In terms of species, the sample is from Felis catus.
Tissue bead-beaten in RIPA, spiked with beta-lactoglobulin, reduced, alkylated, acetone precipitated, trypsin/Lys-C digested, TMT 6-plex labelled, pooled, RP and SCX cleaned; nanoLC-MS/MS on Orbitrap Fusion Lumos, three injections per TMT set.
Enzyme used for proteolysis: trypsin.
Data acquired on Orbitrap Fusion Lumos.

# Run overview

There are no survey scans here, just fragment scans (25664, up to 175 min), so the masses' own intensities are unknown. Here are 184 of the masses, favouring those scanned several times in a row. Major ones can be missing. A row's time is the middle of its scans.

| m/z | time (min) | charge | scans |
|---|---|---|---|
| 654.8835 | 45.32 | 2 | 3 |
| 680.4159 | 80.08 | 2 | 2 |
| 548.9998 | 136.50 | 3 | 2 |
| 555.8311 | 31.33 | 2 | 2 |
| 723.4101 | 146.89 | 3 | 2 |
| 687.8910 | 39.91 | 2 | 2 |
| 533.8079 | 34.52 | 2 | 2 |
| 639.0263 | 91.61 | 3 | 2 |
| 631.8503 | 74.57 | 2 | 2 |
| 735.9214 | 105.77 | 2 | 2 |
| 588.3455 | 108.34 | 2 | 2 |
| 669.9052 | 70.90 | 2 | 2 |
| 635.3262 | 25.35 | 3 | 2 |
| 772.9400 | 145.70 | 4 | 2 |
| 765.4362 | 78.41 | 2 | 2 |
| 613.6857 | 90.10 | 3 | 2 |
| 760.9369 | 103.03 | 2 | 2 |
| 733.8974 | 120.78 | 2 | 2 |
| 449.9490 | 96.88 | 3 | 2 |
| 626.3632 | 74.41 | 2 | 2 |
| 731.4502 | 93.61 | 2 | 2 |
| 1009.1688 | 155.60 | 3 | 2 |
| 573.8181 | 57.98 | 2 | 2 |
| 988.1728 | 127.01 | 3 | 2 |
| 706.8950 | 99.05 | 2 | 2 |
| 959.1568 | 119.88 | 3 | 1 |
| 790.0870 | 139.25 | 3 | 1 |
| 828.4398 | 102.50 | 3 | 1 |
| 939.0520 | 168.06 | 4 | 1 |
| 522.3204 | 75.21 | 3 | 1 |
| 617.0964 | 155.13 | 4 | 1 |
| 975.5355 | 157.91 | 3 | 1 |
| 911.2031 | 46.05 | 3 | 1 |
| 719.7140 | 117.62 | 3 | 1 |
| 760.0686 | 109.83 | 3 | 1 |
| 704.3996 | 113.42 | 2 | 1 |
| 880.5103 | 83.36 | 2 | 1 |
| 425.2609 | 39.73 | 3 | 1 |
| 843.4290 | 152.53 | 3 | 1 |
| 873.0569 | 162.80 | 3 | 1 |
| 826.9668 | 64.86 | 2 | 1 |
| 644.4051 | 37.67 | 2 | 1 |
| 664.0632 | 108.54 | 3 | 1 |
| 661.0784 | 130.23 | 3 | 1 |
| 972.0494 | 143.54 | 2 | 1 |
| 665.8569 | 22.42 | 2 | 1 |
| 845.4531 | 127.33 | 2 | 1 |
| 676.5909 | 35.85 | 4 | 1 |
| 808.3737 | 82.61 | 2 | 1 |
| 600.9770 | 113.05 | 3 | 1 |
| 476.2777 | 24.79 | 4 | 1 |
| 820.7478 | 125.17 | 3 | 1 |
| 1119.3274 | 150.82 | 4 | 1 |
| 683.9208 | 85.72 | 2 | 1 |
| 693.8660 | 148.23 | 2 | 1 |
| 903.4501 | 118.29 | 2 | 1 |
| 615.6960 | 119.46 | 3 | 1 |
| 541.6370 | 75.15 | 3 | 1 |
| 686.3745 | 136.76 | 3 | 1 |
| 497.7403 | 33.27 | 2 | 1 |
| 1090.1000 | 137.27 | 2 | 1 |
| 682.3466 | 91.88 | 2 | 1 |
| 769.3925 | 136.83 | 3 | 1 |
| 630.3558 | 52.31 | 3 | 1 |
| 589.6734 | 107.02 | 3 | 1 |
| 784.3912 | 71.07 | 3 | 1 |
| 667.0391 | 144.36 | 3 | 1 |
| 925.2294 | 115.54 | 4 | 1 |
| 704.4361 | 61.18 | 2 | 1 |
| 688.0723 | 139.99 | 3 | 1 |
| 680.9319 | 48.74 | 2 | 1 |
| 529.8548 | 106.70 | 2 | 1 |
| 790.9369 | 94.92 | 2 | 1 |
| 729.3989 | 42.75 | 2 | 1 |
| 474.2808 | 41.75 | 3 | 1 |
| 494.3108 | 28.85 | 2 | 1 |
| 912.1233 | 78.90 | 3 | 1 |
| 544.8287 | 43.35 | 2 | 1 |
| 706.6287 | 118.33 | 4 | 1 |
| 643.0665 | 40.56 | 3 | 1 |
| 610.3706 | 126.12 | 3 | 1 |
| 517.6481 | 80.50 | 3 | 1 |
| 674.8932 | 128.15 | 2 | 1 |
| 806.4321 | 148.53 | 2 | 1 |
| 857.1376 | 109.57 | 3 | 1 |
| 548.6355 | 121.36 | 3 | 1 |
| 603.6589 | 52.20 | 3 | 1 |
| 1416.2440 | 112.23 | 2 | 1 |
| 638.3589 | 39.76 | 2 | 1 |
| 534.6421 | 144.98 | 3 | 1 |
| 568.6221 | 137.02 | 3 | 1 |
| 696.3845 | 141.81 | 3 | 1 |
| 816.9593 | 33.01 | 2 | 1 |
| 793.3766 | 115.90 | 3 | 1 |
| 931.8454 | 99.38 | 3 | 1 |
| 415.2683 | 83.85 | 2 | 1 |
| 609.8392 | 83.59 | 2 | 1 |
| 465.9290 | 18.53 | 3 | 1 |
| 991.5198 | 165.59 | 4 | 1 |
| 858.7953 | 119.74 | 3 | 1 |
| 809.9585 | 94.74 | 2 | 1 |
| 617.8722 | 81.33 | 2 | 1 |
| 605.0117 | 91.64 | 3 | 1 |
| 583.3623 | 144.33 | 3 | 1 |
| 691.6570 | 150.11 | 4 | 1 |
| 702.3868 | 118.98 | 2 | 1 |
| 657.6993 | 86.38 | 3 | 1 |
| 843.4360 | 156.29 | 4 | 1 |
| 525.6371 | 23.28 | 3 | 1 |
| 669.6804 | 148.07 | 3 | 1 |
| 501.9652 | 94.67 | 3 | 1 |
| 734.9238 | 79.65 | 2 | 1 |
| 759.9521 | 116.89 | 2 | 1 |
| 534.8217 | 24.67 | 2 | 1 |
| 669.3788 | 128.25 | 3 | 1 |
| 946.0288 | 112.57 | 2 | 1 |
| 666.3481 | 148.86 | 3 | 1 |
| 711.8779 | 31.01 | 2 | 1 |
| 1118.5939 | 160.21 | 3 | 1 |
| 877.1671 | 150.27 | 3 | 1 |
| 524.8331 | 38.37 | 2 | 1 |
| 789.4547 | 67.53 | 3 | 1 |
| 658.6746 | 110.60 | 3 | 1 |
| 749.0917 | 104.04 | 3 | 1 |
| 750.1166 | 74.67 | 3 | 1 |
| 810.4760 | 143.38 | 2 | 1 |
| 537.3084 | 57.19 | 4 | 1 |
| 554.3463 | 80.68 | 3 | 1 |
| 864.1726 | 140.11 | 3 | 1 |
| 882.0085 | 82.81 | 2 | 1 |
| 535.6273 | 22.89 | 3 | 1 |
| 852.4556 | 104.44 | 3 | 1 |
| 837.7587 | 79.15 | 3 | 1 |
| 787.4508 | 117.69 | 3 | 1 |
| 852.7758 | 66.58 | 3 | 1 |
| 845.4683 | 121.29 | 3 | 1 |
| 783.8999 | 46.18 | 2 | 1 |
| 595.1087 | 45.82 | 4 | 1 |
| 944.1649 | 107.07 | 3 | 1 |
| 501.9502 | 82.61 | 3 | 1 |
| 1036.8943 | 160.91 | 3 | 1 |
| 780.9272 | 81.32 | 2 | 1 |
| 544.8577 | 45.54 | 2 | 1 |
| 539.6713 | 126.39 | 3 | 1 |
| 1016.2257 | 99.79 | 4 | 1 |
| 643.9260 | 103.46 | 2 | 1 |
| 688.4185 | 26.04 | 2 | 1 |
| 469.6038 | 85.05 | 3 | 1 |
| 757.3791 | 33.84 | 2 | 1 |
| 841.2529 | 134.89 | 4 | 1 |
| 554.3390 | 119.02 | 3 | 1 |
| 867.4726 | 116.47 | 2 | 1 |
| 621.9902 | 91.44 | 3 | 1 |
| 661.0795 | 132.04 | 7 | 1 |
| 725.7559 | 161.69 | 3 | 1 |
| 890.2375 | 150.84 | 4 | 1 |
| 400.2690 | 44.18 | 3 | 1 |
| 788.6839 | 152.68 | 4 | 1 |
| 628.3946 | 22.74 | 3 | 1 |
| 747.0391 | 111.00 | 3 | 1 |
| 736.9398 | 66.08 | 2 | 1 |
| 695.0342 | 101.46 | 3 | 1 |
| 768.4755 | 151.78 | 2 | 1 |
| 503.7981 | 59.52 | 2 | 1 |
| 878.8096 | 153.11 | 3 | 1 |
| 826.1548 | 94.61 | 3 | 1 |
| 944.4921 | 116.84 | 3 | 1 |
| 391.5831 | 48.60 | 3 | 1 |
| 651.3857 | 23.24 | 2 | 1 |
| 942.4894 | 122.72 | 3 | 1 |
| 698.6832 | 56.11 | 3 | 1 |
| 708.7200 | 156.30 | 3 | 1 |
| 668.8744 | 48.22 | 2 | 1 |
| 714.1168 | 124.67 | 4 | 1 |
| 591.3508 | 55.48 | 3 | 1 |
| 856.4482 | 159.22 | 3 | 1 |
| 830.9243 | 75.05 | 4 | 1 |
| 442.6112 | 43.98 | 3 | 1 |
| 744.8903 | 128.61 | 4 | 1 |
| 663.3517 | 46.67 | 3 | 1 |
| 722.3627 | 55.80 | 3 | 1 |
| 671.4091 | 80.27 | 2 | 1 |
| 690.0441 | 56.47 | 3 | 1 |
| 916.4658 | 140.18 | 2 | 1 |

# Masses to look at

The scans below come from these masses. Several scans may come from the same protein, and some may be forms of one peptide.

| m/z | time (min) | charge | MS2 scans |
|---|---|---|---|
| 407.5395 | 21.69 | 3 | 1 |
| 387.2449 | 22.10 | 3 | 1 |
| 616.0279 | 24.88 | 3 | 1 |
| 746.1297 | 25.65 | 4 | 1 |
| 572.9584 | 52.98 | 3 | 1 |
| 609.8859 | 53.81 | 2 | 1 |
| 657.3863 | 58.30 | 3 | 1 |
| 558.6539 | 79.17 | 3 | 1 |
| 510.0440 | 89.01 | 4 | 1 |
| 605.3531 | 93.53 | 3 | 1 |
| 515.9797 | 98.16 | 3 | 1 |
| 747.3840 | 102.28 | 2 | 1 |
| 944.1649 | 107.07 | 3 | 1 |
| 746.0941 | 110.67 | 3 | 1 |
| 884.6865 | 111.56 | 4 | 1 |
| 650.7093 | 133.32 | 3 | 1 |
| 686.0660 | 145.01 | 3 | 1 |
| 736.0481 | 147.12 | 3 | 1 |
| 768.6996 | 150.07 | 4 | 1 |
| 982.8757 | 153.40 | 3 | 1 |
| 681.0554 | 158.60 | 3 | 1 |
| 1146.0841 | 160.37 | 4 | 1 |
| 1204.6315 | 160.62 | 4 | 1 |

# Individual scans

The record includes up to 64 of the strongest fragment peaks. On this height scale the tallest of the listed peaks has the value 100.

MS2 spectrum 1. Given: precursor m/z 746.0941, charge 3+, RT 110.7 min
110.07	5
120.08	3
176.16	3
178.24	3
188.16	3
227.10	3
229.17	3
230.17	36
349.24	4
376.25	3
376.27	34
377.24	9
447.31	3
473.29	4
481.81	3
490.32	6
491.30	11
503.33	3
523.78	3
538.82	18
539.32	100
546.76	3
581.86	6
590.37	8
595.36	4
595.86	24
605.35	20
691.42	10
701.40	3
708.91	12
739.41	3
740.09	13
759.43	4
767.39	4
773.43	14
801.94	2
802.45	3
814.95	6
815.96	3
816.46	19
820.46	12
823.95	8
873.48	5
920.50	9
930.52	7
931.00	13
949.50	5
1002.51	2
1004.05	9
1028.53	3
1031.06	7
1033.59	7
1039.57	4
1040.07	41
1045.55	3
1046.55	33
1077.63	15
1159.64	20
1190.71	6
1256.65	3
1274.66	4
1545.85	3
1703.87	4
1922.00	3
Peaks accounted for: 376.27 y1 | 491.30 y2 | 590.37 y3 | 691.42 y4 | 820.46 y5 | 949.50 y6 | 1046.55 y7 | 523.78 y7++ | 1159.64 y8 | 1274.66 y9 | 816.46 y10++ | 930.52 y12++ | 377.24 b1 | 490.32 b2 | 605.35 b3 | 481.81 b4++ | 1077.63 b5 | 539.32 b5++ | 1190.71 b6 | 595.86 b6++ | 708.91 b8++ | 1545.85 b9 | 773.43 b9++ | 823.95 b10++ | 873.48 b11++ | 931.00 b12++ | 473.29 y2-H2O | 802.45 y5-H2O | 1028.53 y7-H2O | 1256.65 y9-H2O | 814.95 b10-H2O++ | 349.24 a1 | 740.09 prec-H2O+++ | 227.10 internal PE | 701.40 internal LDK[TMT6plex]D | 120.08 imm F | 230.17 cleaved tag
Proposed peptide: [TMT6plex]-FLDK[TMT6plex]DLPEETVDK[TMT6plex]
Reliability: near certain, 99%
From: Sulfotransferase (LOC101086557, A0ABI7X3L8)

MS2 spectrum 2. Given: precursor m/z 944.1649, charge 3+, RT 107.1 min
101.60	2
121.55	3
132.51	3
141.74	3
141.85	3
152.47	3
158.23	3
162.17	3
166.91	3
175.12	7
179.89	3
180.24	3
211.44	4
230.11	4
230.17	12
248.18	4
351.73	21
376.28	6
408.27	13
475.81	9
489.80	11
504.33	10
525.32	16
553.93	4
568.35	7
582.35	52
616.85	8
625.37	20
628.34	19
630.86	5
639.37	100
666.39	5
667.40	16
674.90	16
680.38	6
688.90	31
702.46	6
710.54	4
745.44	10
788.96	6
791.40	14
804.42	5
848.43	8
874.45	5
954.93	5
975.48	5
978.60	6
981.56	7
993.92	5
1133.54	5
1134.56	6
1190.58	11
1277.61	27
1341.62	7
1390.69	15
Peaks accounted for: 175.12 y1 | 628.34 y6 | 791.40 y7 | 1341.62 y13 | 702.46 b2 | 351.73 b2++ | 408.27 b3++ | 978.60 b4 | 489.80 b4++ | 525.32 b5++ | 582.35 b6++ | 639.37 b7++ | 688.90 b8++ | 745.44 b9++ | 788.96 b10++ | 1190.58 y12-CH4SO | 1277.61 y13-CH4SO | 1390.69 y14-CH4SO | 630.86 b7-NH3++ | 680.38 b8-NH3++ | 230.17 cleaved tag
Proposed peptide: [TMT6plex]-K[TMT6plex]DLYANNVLSGGTTM[Oxidation]YPGIADR
Reliability: near certain, 99%
From: a variant or close relative of Actin, cytoplasmic 1 (ACTB, A0ABI7WIJ4)

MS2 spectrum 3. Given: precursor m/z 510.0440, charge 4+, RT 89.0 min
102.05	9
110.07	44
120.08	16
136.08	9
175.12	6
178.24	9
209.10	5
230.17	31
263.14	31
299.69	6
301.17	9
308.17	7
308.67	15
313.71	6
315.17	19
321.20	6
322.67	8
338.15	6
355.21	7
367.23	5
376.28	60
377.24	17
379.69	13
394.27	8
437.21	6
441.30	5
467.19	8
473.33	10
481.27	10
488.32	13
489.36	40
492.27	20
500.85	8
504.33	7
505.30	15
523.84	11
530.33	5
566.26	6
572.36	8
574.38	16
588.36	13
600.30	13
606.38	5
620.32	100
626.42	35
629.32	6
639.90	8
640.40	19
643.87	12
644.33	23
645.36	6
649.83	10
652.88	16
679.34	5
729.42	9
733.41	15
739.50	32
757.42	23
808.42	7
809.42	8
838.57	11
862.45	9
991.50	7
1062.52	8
Peaks accounted for: 376.28 y1 | 489.36 y2 | 626.42 y3 | 313.71 y3++ | 739.50 y4 | 838.57 y5 | 488.32 y6++ | 523.84 y7++ | 588.36 y8++ | 652.88 y9++ | 355.21 y10++++ | 377.24 b1 | 505.30 b2 | 620.32 b3 | 733.41 b4 | 862.45 b5 | 991.50 b6 | 1062.52 b7 | 600.30 b8++ | 649.83 b9++ | 643.87 y9-H2O++ | 209.10 internal AH | 308.17 internal AHV | 338.15 internal EAH | 437.21 internal EAHV | 467.19 internal EEAH | 102.05 imm E | 110.07 imm H | 120.08 imm F | 230.17 cleaved tag
Proposed peptide: [TMT6plex]-FQDIEEAHVIHIK[TMT6plex]
Reliability: near certain, 99%
From: F-BAR domain only protein 2 (FCHO2, A0ABI7YJB6)

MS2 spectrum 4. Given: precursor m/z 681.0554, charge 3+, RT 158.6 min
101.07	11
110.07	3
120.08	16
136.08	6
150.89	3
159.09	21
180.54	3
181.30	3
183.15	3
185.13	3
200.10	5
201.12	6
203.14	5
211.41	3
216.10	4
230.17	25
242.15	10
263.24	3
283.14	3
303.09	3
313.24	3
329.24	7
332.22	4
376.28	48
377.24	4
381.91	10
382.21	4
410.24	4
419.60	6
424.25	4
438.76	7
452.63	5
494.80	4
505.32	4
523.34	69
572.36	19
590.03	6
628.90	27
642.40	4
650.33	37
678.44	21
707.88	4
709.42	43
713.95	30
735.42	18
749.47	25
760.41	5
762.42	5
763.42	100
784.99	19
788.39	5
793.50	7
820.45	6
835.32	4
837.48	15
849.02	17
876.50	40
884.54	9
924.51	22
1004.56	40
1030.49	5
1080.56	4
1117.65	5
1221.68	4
Peaks accounted for: 376.28 y1 | 523.34 y2 | 709.42 y3 | 837.48 y4 | 924.51 y5 | 377.24 b1 | 650.33 b4 | 763.42 b5 | 876.50 b6 | 1004.56 b7 | 1117.65 b8 | 820.45 y4-NH3 | 735.42 a5 | 201.12 internal LS | 216.10 internal SQ | 242.15 internal LQ | 101.07 imm Q | 120.08 imm F | 159.09 imm W | 230.17 cleaved tag
Proposed peptide: [TMT6plex]-FESGILQLSQWFK[TMT6plex]
Reliability: near certain, 99%
From: Prostaglandin reductase 2 (PTGR2, A0ABI8A830)

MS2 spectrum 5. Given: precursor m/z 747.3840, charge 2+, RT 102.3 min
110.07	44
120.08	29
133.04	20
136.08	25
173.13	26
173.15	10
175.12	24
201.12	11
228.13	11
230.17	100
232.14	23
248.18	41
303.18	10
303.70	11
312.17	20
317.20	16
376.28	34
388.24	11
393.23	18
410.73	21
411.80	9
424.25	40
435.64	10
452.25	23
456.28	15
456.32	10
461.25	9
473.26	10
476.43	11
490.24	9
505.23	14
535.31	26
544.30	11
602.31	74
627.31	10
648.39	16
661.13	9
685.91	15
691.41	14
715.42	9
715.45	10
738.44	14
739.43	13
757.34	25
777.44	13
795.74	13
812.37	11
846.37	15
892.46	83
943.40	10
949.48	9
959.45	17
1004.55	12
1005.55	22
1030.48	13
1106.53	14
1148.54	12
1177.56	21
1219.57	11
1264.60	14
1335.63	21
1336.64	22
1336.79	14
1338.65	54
Peaks accounted for: 175.12 y1 | 602.31 y5 | 846.37 y7 | 959.45 y8 | 1106.53 y9 | 1177.56 y10 | 317.20 b1 | 388.24 b2 | 535.31 b3 | 648.39 b4 | 777.44 b5 | 892.46 b6 | 1005.55 b7 | 312.17 y3-NH3 | 505.23 internal FIED | 120.08 imm F | 133.04 imm C(cam) | 230.17 cleaved tag
Proposed peptide: [TMT6plex]-SAFIEDLC[Carbamidomethyl]GPR
Reliability: near certain, 99%
From: Extracellular matrix protein 1 (ECM1, A0ABI7ZTE5)

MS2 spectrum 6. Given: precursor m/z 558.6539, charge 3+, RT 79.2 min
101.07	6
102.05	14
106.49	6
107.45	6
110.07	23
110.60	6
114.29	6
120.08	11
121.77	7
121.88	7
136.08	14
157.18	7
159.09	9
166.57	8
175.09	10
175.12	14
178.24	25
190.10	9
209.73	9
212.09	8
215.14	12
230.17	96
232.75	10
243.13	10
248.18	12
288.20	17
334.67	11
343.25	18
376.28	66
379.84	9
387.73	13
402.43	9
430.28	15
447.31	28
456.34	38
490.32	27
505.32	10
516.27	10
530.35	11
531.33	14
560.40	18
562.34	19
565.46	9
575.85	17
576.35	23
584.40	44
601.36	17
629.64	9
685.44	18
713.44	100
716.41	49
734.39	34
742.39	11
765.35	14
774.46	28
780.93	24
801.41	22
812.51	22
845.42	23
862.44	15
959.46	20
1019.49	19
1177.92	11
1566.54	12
Peaks accounted for: 376.28 y1 | 490.32 y2 | 734.39 y4 | 862.44 y5 | 343.25 b1 | 456.34 b2 | 584.40 b3 | 713.44 b4 | 812.51 b5 | 601.36 y3-H2O | 845.42 y5-NH3 | 685.44 a4 | 101.07 imm Q | 102.05 imm E | 230.17 cleaved tag
Proposed peptide: [TMT6plex]-LLQEVQDENK[TMT6plex]
Reliability: near certain, 99%
From: Ribosome receptor lysine/proline rich domain-containing protein (KTN1, A0ABI7YLP5)

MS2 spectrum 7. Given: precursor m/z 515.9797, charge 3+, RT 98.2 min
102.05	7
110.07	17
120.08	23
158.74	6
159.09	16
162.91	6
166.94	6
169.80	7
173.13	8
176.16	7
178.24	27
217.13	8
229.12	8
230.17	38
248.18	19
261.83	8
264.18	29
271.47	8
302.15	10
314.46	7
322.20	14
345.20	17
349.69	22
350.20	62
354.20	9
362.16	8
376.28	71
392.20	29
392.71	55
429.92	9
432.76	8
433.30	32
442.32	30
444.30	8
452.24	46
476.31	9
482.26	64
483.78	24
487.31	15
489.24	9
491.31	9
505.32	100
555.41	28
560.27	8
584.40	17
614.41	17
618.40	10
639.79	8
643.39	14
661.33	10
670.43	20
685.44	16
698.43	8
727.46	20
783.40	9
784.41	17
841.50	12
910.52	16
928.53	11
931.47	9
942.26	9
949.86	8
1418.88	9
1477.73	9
Peaks accounted for: 376.28 y1 | 505.32 y2 | 618.40 y3 | 442.32 b2 | 555.41 b3 | 670.43 b4 | 727.46 b5 | 841.50 b6 | 928.53 b7 | 487.31 y2-H2O | 910.52 b7-H2O | 102.05 imm E | 230.17 cleaved tag
Proposed peptide: [TMT6plex]-VILN[Deamidated]GNSLEK[TMT6plex]
Reliability: near certain, 99%
From: Prostaglandin reductase 2 (PTGR2, A0ABI8A830)

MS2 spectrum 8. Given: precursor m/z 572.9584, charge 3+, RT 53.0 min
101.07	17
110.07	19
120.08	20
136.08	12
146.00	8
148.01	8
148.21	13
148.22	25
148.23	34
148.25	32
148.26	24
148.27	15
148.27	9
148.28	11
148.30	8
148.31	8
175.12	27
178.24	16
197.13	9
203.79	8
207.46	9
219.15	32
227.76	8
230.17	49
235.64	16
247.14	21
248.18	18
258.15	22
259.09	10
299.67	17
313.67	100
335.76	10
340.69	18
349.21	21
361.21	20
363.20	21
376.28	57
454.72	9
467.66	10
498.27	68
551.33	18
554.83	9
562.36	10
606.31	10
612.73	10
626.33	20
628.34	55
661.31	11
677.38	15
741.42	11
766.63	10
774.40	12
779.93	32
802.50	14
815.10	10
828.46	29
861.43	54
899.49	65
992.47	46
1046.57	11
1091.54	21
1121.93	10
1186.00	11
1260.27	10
Peaks accounted for: 175.12 y1 | 661.31 y5 | 774.40 y6 | 861.43 y7 | 992.47 y8 | 1091.54 y9 | 361.21 b1 | 498.27 b2 | 626.33 b3 | 313.67 b3++ | 363.20 b4++ | 101.07 imm Q | 110.07 imm H | 230.17 cleaved tag
Proposed peptide: [TMT6plex]-MHQVMSLEEVER
Reliability: near certain, 99%
From: Charged multivesicular body protein 6 (CHMP6, A0ABI7ZRT6)

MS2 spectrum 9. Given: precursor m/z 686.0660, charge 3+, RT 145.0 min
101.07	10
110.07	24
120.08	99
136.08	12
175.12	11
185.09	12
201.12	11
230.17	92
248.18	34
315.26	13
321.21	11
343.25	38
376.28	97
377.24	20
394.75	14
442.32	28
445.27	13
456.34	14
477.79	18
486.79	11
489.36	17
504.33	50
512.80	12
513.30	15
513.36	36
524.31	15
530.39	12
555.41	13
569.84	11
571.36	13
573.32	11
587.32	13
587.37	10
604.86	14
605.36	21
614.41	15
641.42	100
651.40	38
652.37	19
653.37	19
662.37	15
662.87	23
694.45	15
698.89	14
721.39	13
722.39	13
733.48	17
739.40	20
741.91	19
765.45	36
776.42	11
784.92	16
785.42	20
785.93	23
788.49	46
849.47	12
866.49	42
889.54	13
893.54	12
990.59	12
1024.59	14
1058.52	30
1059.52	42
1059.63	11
Peaks accounted for: 376.28 y1 | 504.33 y2 | 651.40 y3 | 765.45 y4 | 866.49 y5 | 343.25 b1 | 442.32 b2 | 513.36 b3 | 641.42 b4 | 788.49 b5 | 889.54 b6 | 990.59 b7 | 849.47 y5-NH3 | 315.26 a1 | 201.12 internal SL | 101.07 imm Q | 120.08 imm F | 230.17 cleaved tag
Proposed peptide: [TMT6plex]-LVAQFTTSLTNFQK[TMT6plex]
Reliability: near certain, 99%
From: Syntaxin-7 (STX7, A0ABI7XLM4)

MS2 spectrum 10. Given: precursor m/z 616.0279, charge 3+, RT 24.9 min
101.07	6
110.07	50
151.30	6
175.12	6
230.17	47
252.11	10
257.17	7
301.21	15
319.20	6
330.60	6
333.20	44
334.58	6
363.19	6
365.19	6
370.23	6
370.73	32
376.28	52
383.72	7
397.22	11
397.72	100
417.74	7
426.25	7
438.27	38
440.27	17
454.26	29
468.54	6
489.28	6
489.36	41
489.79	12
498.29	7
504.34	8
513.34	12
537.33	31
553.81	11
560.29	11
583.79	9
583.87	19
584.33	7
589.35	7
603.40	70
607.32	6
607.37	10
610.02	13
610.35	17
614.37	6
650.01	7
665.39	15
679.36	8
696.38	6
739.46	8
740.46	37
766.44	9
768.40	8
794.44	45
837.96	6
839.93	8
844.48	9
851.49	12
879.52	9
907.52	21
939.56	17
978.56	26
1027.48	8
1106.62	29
Peaks accounted for: 376.28 y1 | 489.36 y2 | 603.40 y3 | 740.46 y4 | 370.73 y4++ | 939.56 y6 | 301.21 b1 | 438.27 b2 | 537.33 b3 | 665.39 b4 | 333.20 b4++ | 794.44 b5 | 397.72 b5++ | 907.52 b6 | 454.26 b6++ | 978.56 b7 | 489.79 b7++ | 1106.62 b8 | 553.81 b8++ | 679.36 b10++ | 851.49 y5-NH3 | 426.25 y5-NH3++ | 766.44 a5 | 879.52 a6 | 610.02 prec-H2O+++ | 610.35 prec-NH3+++ | 252.11 internal HN | 365.19 internal HVQ | 101.07 imm Q | 110.07 imm H | 230.17 cleaved tag
Proposed peptide: [TMT6plex]-AHVQEIAQHNLK[TMT6plex]
Reliability: near certain, 99%
From: Ribosome receptor lysine/proline rich domain-containing protein (KTN1, A0ABI7YLP5)

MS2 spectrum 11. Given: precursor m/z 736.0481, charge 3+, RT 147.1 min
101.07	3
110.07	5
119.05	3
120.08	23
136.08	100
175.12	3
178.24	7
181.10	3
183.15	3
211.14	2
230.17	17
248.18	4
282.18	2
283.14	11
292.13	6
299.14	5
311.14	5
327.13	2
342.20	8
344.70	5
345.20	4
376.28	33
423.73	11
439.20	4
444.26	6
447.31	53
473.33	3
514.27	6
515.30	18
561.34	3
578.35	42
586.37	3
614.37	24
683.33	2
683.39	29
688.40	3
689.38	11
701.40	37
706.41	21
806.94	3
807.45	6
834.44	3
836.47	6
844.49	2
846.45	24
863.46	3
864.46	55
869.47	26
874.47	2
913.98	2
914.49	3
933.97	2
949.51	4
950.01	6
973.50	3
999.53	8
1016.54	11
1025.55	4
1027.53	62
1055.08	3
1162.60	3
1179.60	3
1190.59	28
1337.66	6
Peaks accounted for: 376.28 y1 | 447.31 y2 | 578.35 y3 | 706.41 y4 | 869.47 y5 | 1016.54 y6 | 1179.60 y7 | 345.20 b1 | 444.26 b2 | 515.30 b3 | 614.37 b4 | 701.40 b5 | 864.46 b6 | 1027.53 b7 | 1190.59 b8 | 1337.66 b9 | 688.40 y4-H2O | 689.38 y4-NH3 | 683.39 b5-H2O | 846.45 b6-H2O | 586.37 a4 | 836.47 a6 | 999.53 a7 | 1162.60 a8 | 283.14 internal YF-CO | 292.13 internal YQ | 299.14 internal YY-CO | 311.14 internal YF | 327.13 internal YY | 439.20 internal FYQ | 101.07 imm Q | 120.08 imm F | 136.08 imm Y | 230.17 cleaved tag
Proposed peptide: [TMT6plex]-DVAVSYYYFYQMAK[TMT6plex]
Reliability: near certain, 99%
From: Sulfotransferase (LOC101086557, A0ABI7X3L8)

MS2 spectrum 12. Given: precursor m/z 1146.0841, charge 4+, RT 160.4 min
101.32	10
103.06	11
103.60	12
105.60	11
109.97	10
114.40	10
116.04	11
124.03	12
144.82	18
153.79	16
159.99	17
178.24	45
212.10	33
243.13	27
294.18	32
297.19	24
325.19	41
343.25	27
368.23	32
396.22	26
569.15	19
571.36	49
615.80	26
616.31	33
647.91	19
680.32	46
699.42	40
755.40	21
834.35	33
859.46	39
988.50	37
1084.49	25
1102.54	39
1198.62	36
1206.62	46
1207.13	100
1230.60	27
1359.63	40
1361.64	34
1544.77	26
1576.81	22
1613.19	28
Peaks accounted for: 834.35 y7 | 1084.49 y9 | 1544.77 y13 | 1206.62 y21++ | 343.25 b1 | 571.36 b3 | 699.42 b4 | 859.46 b5 | 988.50 b6 | 1102.54 b7 | 1230.60 b8 | 1359.63 b9 | 212.10 internal PGG | 294.18 internal PPV | 325.19 internal PGGI | 396.22 internal PGGIA | 1207.13 y21++ 13C
Proposed peptide: [TMT6plex]-LLDQC[Carbamidomethyl]ENQELEAPGGIATPPVYGQLLALYLLHNDMNNAR picked at isotope +1
Reliability: very likely, 90%
From: COP9 signalosome complex subunit 8 (A0ABI7WWX5)

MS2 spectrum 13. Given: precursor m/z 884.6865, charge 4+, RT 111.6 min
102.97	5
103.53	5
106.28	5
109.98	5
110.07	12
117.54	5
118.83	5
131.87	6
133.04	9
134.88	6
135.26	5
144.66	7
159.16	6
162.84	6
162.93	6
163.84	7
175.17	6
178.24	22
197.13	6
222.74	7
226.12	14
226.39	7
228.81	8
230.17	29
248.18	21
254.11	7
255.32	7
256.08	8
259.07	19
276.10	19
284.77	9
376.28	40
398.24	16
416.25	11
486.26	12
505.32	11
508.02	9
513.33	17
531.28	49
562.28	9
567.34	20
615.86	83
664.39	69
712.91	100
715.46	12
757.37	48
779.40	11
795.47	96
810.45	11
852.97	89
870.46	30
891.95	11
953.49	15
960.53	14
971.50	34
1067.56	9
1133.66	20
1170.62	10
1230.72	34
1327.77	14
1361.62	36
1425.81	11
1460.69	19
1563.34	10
Peaks accounted for: none made
Proposed peptide: unknown

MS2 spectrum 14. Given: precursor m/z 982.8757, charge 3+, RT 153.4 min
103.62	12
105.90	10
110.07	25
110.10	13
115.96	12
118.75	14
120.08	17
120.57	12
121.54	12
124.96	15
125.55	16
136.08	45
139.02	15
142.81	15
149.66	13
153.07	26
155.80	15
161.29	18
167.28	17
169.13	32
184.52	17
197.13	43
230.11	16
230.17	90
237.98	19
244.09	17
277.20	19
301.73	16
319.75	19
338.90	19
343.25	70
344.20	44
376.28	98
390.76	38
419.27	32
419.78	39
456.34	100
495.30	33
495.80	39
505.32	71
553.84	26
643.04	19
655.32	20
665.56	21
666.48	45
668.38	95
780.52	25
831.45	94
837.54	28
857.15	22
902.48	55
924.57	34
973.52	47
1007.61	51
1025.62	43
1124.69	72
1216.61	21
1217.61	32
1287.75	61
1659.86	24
Peaks accounted for: none made
Proposed peptide: no peptide assigned
Part of the spectrum fits: [TMT6plex]-IIPLGGGSTVYPVFVNEAAYYEK[TMT6plex] (3+, m/z 982.54): 376.28 y1 | 456.34 b2 | 505.32 y2 | 666.48 b4 | 668.38 y3 | 780.52 b6 | 831.45 y4 | 837.54 b7 | 902.48 y5 | 924.57 b8 | 973.52 y6 | 1025.62 b9 | 1124.69 b10 | 1216.61 y8 | 1287.75 b11

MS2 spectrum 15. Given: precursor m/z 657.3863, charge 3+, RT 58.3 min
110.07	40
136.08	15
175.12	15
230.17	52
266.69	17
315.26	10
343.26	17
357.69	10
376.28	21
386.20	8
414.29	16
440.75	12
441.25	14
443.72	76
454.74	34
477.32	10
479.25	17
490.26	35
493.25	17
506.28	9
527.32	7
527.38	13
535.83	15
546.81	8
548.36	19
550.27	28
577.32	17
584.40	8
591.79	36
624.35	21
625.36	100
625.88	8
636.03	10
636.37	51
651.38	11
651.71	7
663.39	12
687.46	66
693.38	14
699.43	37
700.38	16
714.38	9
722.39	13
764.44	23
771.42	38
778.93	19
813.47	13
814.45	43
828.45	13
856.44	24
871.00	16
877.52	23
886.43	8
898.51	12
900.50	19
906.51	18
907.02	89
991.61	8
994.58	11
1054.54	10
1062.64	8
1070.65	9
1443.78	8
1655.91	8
Peaks accounted for: 175.12 y1 | 266.69 y2++ | 1070.65 y7 | 535.83 y7++ | 636.37 y9++ | 1443.78 y11 | 722.39 y11++ | 778.93 y12++ | 814.45 y13++ | 343.26 b1 | 414.29 b2 | 527.38 b3 | 584.40 b4 | 699.43 b5 | 813.47 b6 | 900.50 b7 | 527.32 y7-NH3++ | 315.26 a1 | 651.38 prec-H2O+++ | 651.71 prec-NH3+++ | 230.17 cleaved tag
Proposed peptide: [TMT6plex]-LALGDNSPALQEK[TMT6plex]R
Reliability: near certain, 99%
From: Aspartate aminotransferase (GOT1, A0ABI7YEG4)

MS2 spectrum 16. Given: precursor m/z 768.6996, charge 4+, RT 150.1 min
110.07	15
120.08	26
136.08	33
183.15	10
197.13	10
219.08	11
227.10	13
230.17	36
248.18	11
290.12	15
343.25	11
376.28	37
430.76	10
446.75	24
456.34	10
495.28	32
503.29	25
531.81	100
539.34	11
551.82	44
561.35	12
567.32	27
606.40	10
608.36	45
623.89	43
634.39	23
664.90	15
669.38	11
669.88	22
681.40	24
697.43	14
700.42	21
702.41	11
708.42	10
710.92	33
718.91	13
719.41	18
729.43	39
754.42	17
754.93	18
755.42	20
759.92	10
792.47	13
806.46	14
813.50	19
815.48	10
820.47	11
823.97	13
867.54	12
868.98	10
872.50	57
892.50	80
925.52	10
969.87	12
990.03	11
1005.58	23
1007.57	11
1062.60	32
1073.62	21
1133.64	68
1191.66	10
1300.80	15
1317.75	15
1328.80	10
Peaks accounted for: 376.28 y1 | 623.89 y7++ | 681.40 y8++ | 823.97 y11++ | 872.50 y12++ | 430.76 b5++ | 495.28 b6++ | 551.82 b7++ | 608.36 b8++ | 1328.80 b9 | 664.90 b9++ | 1300.80 a9 | 120.08 imm F | 230.17 cleaved tag
Proposed peptide: [TMT6plex]-RVPFMELIIPGLDN[Deamidated]GVEDLK[TMT6plex]K[TMT6plex]
Reliability: very likely, 90%
From: Sulfotransferase (LOC101086557, A0ABI7X3L8)

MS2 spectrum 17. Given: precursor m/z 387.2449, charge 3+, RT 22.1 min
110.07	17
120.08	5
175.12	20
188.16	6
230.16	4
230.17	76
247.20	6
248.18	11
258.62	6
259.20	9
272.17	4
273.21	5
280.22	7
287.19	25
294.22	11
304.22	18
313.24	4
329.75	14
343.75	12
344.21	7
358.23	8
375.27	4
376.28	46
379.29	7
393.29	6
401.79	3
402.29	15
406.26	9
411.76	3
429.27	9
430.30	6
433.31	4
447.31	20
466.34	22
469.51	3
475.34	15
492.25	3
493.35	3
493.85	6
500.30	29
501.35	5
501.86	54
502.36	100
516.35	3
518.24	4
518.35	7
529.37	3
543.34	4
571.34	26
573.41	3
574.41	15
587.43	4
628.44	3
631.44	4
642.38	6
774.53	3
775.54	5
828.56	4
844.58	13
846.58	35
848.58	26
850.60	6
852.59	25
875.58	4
Peaks accounted for: 376.28 y1 | 447.31 y2 | 518.35 y3 | 287.19 b1 | 358.23 b2 | 429.27 b3 | 500.30 b4 | 571.34 b5 | 642.38 b6 | 259.20 a1 | 543.34 a5 | 230.17 cleaved tag
Proposed peptide: [TMT6plex]-GAAAAAAAK[TMT6plex]
Reliability: near certain, 99%
From: Large ribosomal subunit protein eL14 (A0ABI7WMV8)

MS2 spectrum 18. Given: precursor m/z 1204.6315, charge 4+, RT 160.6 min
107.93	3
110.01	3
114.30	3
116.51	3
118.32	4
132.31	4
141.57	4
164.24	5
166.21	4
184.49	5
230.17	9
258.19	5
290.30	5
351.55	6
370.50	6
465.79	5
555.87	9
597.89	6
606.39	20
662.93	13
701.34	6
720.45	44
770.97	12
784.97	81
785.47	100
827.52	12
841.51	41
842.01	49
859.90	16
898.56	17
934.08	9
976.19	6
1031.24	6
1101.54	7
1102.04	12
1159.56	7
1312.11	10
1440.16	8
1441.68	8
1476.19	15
Peaks accounted for: 859.90 y12++ | 1101.54 y17++ | 555.87 b6++ | 606.39 b7++ | 662.93 b8++ | 720.45 b9++ | 784.97 b10++ | 841.51 b11++ | 230.17 cleaved tag | 785.47 b10++ 13C | 842.01 b11++ 13C | 1102.04 y17++ 13C
Proposed peptide: [TMT6plex]-LK[TMT6plex]PALETLDELLAAGEAGTFDVAVVDADK[TMT6plex]ENC[Carbamidomethyl]AAYYER
Reliability: toss-up, 60%
From: Catechol-O-methyltransferase domain containing 1 (COMTD1, A0ABI7ZHH1), if the peptide is right

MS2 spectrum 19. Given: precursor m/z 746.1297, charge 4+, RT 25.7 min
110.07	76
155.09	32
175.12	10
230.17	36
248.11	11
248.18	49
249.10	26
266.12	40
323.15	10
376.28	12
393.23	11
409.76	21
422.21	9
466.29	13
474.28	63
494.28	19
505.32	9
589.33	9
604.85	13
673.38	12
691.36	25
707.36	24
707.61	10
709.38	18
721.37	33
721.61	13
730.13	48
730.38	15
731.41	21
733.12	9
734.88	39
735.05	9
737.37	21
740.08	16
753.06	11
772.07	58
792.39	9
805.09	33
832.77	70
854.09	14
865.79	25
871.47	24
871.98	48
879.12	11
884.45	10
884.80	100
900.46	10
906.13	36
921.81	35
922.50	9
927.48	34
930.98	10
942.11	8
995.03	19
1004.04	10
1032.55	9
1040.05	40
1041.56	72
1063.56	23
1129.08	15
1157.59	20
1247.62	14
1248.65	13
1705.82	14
Peaks accounted for: 175.12 y1 | 409.76 y5++ | 474.28 y6++ | 691.36 y10++ | 734.88 y11++ | 792.39 y12++ | 1063.56 y15++ | 709.38 y15+++ | 1129.08 y16++ | 753.06 y16+++ | 1157.59 y17++ | 772.07 y17+++ | 805.09 y18+++ | 854.09 y19+++ | 906.13 y21+++ | 266.12 b2 | 323.15 b3 | 422.21 b4 | 248.11 b2-H2O | 249.10 b2-NH3 | 730.13 prec-CH4SO++++ | 110.07 imm H | 230.17 cleaved tag | 730.38 prec-CH4SO++++ 13C
Proposed peptide: HQGVM[Oxidation]VGMGQK[TMT6plex]DSYVGDEAQSK[TMT6plex]R
Reliability: very likely, 95%
From: Actin, cytoplasmic 1 (ACTB, A0ABI7WIJ4)

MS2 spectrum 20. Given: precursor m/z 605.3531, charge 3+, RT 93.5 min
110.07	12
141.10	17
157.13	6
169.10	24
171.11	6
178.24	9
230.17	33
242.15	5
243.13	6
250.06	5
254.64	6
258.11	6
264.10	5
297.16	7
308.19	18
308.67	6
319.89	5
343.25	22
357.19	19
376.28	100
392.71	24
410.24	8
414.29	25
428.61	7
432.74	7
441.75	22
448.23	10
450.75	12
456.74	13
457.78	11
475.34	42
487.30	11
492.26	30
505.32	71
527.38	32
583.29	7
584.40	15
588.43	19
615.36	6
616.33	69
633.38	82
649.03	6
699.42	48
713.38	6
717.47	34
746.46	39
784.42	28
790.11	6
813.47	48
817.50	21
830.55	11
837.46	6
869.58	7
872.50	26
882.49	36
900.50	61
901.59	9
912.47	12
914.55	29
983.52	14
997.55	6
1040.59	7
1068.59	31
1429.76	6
Relative to scan 15, the neutral mass is about 156.10 Da lighter. The peaks in common include scan 15's b1, b2, b3, b4, b5, b6 and b7. Shifted by that mass, divided by the ion's charge: that scan's y7 to 914.55 (y6 here), y7++ to 457.78 (y6++ here).
Peaks accounted for: 376.28 y1 | 505.32 y2 | 633.38 y3 | 746.46 y4 | 817.50 y5 | 914.55 y6 | 457.78 y6++ | 343.25 b1 | 414.29 b2 | 527.38 b3 | 584.40 b4 | 699.42 b5 | 813.47 b6 | 900.50 b7 | 997.55 b8 | 1068.59 b9 | 487.30 y2-H2O | 615.36 y3-H2O | 308.19 y3-H2O++ | 882.49 b7-H2O | 872.50 a7 | 1040.59 a9 | 141.10 internal PA-CO | 169.10 internal PA | 171.11 internal LG | 242.15 internal LQ | 258.11 internal QE | 410.24 internal PALQ | 230.17 cleaved tag
Proposed peptide: [TMT6plex]-LALGDNSPALQEK[TMT6plex]
Reliability: near certain, 99%
From: Aspartate aminotransferase (GOT1, A0ABI7YEG4)

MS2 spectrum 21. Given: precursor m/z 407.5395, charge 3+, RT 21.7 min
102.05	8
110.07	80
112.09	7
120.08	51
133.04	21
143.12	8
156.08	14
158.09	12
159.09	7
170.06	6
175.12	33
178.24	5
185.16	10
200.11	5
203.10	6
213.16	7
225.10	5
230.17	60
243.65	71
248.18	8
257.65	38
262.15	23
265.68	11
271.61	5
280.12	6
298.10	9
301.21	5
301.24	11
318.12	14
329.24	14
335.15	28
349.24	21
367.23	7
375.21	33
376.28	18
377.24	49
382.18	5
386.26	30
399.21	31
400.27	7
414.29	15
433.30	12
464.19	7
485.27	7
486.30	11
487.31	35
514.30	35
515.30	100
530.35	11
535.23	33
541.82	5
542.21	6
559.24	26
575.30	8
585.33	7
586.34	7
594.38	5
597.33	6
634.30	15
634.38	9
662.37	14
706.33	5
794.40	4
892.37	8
Peaks accounted for: 175.12 y1 | 262.15 y2 | 399.21 y3 | 200.11 y3++ | 559.24 y4 | 280.12 y4++ | 892.37 y7 | 329.24 b1 | 386.26 b2 | 515.30 b3 | 662.37 b4 | 158.09 y1-NH3 | 382.18 y3-NH3 | 542.21 y4-NH3 | 271.61 y4-NH3++ | 301.24 a1 | 487.31 a3 | 634.38 a4 | 225.10 internal HS | 298.10 internal C[Carbamidomethyl]H | 102.05 imm E | 110.07 imm H | 112.09 imm R-NH3 | 120.08 imm F | 133.04 imm C(cam) | 230.17 cleaved tag
Proposed peptide: [TMT6plex]-VGEFC[Carbamidomethyl]HSR
Reliability: near certain, 99%
From: Ubiquitin-like modifier-activating enzyme 1 (UBA1, A0ABI7WAR7)

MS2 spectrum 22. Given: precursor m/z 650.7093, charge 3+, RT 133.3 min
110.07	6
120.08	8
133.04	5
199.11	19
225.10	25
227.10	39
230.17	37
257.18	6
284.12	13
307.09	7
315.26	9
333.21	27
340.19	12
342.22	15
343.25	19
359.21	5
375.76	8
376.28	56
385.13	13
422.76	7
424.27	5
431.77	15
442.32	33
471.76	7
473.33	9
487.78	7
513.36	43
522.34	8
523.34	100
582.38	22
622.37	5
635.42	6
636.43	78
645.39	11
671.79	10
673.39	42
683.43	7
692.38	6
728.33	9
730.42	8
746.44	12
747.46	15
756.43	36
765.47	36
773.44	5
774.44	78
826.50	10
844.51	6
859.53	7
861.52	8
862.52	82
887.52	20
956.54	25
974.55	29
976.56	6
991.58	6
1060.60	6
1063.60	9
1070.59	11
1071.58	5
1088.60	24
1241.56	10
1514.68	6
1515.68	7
Peaks accounted for: 376.28 y1 | 523.34 y2 | 636.43 y3 | 765.47 y4 | 862.52 y5 | 431.77 y5++ | 976.56 y6 | 1063.60 y7 | 343.25 b1 | 442.32 b2 | 513.36 b3 | 673.39 b4 | 774.44 b5 | 887.52 b6 | 974.55 b7 | 1088.60 b8 | 747.46 y4-H2O | 844.51 y5-H2O | 422.76 y5-H2O++ | 756.43 b5-H2O | 956.54 b7-H2O | 1070.59 b8-H2O | 1071.58 b8-NH3 | 315.26 a1 | 645.39 a4 | 746.44 a5 | 859.53 a6 | 1060.60 a8 | 199.11 internal PE-CO | 227.10 internal PE | 340.19 internal PEL | 120.08 imm F | 133.04 imm C(cam) | 230.17 cleaved tag
Proposed peptide: [TMT6plex]-IVAC[Carbamidomethyl]TLSNPELFK[TMT6plex]
Reliability: near certain, 99%
From: Aspartate aminotransferase (GOT1, A0ABI7YEG4)

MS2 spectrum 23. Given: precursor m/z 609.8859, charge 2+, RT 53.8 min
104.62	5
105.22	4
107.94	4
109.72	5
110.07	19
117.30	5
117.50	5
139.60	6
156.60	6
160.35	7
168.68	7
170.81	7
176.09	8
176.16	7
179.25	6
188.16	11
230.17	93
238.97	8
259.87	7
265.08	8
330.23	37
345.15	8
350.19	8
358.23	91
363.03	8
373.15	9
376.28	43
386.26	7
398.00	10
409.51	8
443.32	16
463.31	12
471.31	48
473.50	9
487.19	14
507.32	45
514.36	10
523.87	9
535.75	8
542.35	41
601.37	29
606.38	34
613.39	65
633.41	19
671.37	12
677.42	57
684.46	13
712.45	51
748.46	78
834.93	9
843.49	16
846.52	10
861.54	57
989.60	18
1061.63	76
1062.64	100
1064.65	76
Peaks accounted for: 376.28 y1 | 507.32 y2 | 606.38 y3 | 677.42 y4 | 748.46 y5 | 861.54 y6 | 358.23 b1 | 471.31 b2 | 542.35 b3 | 613.39 b4 | 712.45 b5 | 843.49 b6 | 330.23 a1 | 443.32 a2 | 514.36 a3 | 684.46 a5 | 601.37 prec-NH3++ | 230.17 cleaved tag
Proposed peptide: [TMT6plex]-QIAAVMK[TMT6plex]
Reliability: near certain, 99%
From: Aspartate aminotransferase (GOT1, A0ABI7YEG4)

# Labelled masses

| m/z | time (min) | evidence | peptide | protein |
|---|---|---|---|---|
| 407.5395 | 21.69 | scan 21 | [TMT6plex]-VGEFC[Carbamidomethyl]HSR | UBA1 |
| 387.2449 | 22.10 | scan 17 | [TMT6plex]-GAAAAAAAK[TMT6plex] | Large ribosomal subunit protein eL14 (A0ABI7WMV8) |
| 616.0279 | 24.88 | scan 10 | [TMT6plex]-AHVQEIAQHNLK[TMT6plex] | KTN1 |
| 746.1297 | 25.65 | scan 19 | HQGVM[Oxidation]VGMGQK[TMT6plex]DSYVGDEAQSK[TMT6plex]R | ACTB |
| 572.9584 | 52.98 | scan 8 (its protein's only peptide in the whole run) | [TMT6plex]-MHQVMSLEEVER | CHMP6 (rests on one peptide) |
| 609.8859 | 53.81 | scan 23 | [TMT6plex]-QIAAVMK[TMT6plex] | GOT1 |
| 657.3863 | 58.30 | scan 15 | [TMT6plex]-LALGDNSPALQEK[TMT6plex]R | GOT1 |
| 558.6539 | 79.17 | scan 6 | [TMT6plex]-LLQEVQDENK[TMT6plex] | KTN1 |
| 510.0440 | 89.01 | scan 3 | [TMT6plex]-FQDIEEAHVIHIK[TMT6plex] | FCHO2 |
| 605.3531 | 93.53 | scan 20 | [TMT6plex]-LALGDNSPALQEK[TMT6plex] | GOT1 |
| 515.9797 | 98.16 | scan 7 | [TMT6plex]-VILN[Deamidated]GNSLEK[TMT6plex] | PTGR2 |
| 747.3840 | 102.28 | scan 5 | [TMT6plex]-SAFIEDLC[Carbamidomethyl]GPR | ECM1 |
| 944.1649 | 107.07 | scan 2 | [TMT6plex]-K[TMT6plex]DLYANNVLSGGTTM[Oxidation]YPGIADR | a variant or close relative of ACTB |
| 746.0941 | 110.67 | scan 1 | [TMT6plex]-FLDK[TMT6plex]DLPEETVDK[TMT6plex] | Sulfotransferase (A0ABI7X3L8) |
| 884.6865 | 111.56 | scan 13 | not assigned | - |
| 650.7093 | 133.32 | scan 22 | [TMT6plex]-IVAC[Carbamidomethyl]TLSNPELFK[TMT6plex] | GOT1 |
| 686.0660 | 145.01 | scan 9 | [TMT6plex]-LVAQFTTSLTNFQK[TMT6plex] | STX7 |
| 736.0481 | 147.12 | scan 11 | [TMT6plex]-DVAVSYYYFYQMAK[TMT6plex] | Sulfotransferase (A0ABI7X3L8) |
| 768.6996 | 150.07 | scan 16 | [TMT6plex]-RVPFMELIIPGLDN[Deamidated]GVEDLK[TMT6plex]K[TMT6plex] | Sulfotransferase (A0ABI7X3L8) |
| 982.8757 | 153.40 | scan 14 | not assigned | - |
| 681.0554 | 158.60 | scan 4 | [TMT6plex]-FESGILQLSQWFK[TMT6plex] | PTGR2 |
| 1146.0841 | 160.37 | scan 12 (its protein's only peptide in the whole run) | [TMT6plex]-LLDQC[Carbamidomethyl]ENQELEAPGGIATPPVYGQLLALYLLHNDMNNAR picked at isotope +1 | COP9 signalosome complex subunit 8 (A0ABI7WWX5) (rests on one peptide) |
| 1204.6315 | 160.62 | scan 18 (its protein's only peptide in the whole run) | [TMT6plex]-LK[TMT6plex]PALETLDELLAAGEAGTFDVAVVDADK[TMT6plex]ENC[Carbamidomethyl]AAYYER (uncertain) | COMTD1, if the peptide is right (rests on one peptide) |

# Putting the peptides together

- Scans 1, 11 and 16: 3 peptides of Sulfotransferase (LOC101086557, A0ABI7X3L8). These scans cover residues 78-98, 134-147 and 210-222 of its 295 residues.
- Scans 2 and 19: 2 peptides of Actin, cytoplasmic 1 (ACTB, A0ABI7WIJ4) or of its close relatives.
- Scans 4 and 7: 2 peptides of Prostaglandin reductase 2 (PTGR2, A0ABI8A830). These scans cover residues 165-174 and 354-366 of its 409 residues.
- Scans 6 and 10: 2 peptides of Ribosome receptor lysine/proline rich domain-containing protein (KTN1, A0ABI7YLP5). These scans cover residues 886-897 and 939-948 of its 1330 residues.
- Scans 15, 20, 22 and 23: 4 peptides of Aspartate aminotransferase (GOT1, A0ABI7YEG4). These scans cover residues 87-100, 208-214 and 306-318 of its 413 residues.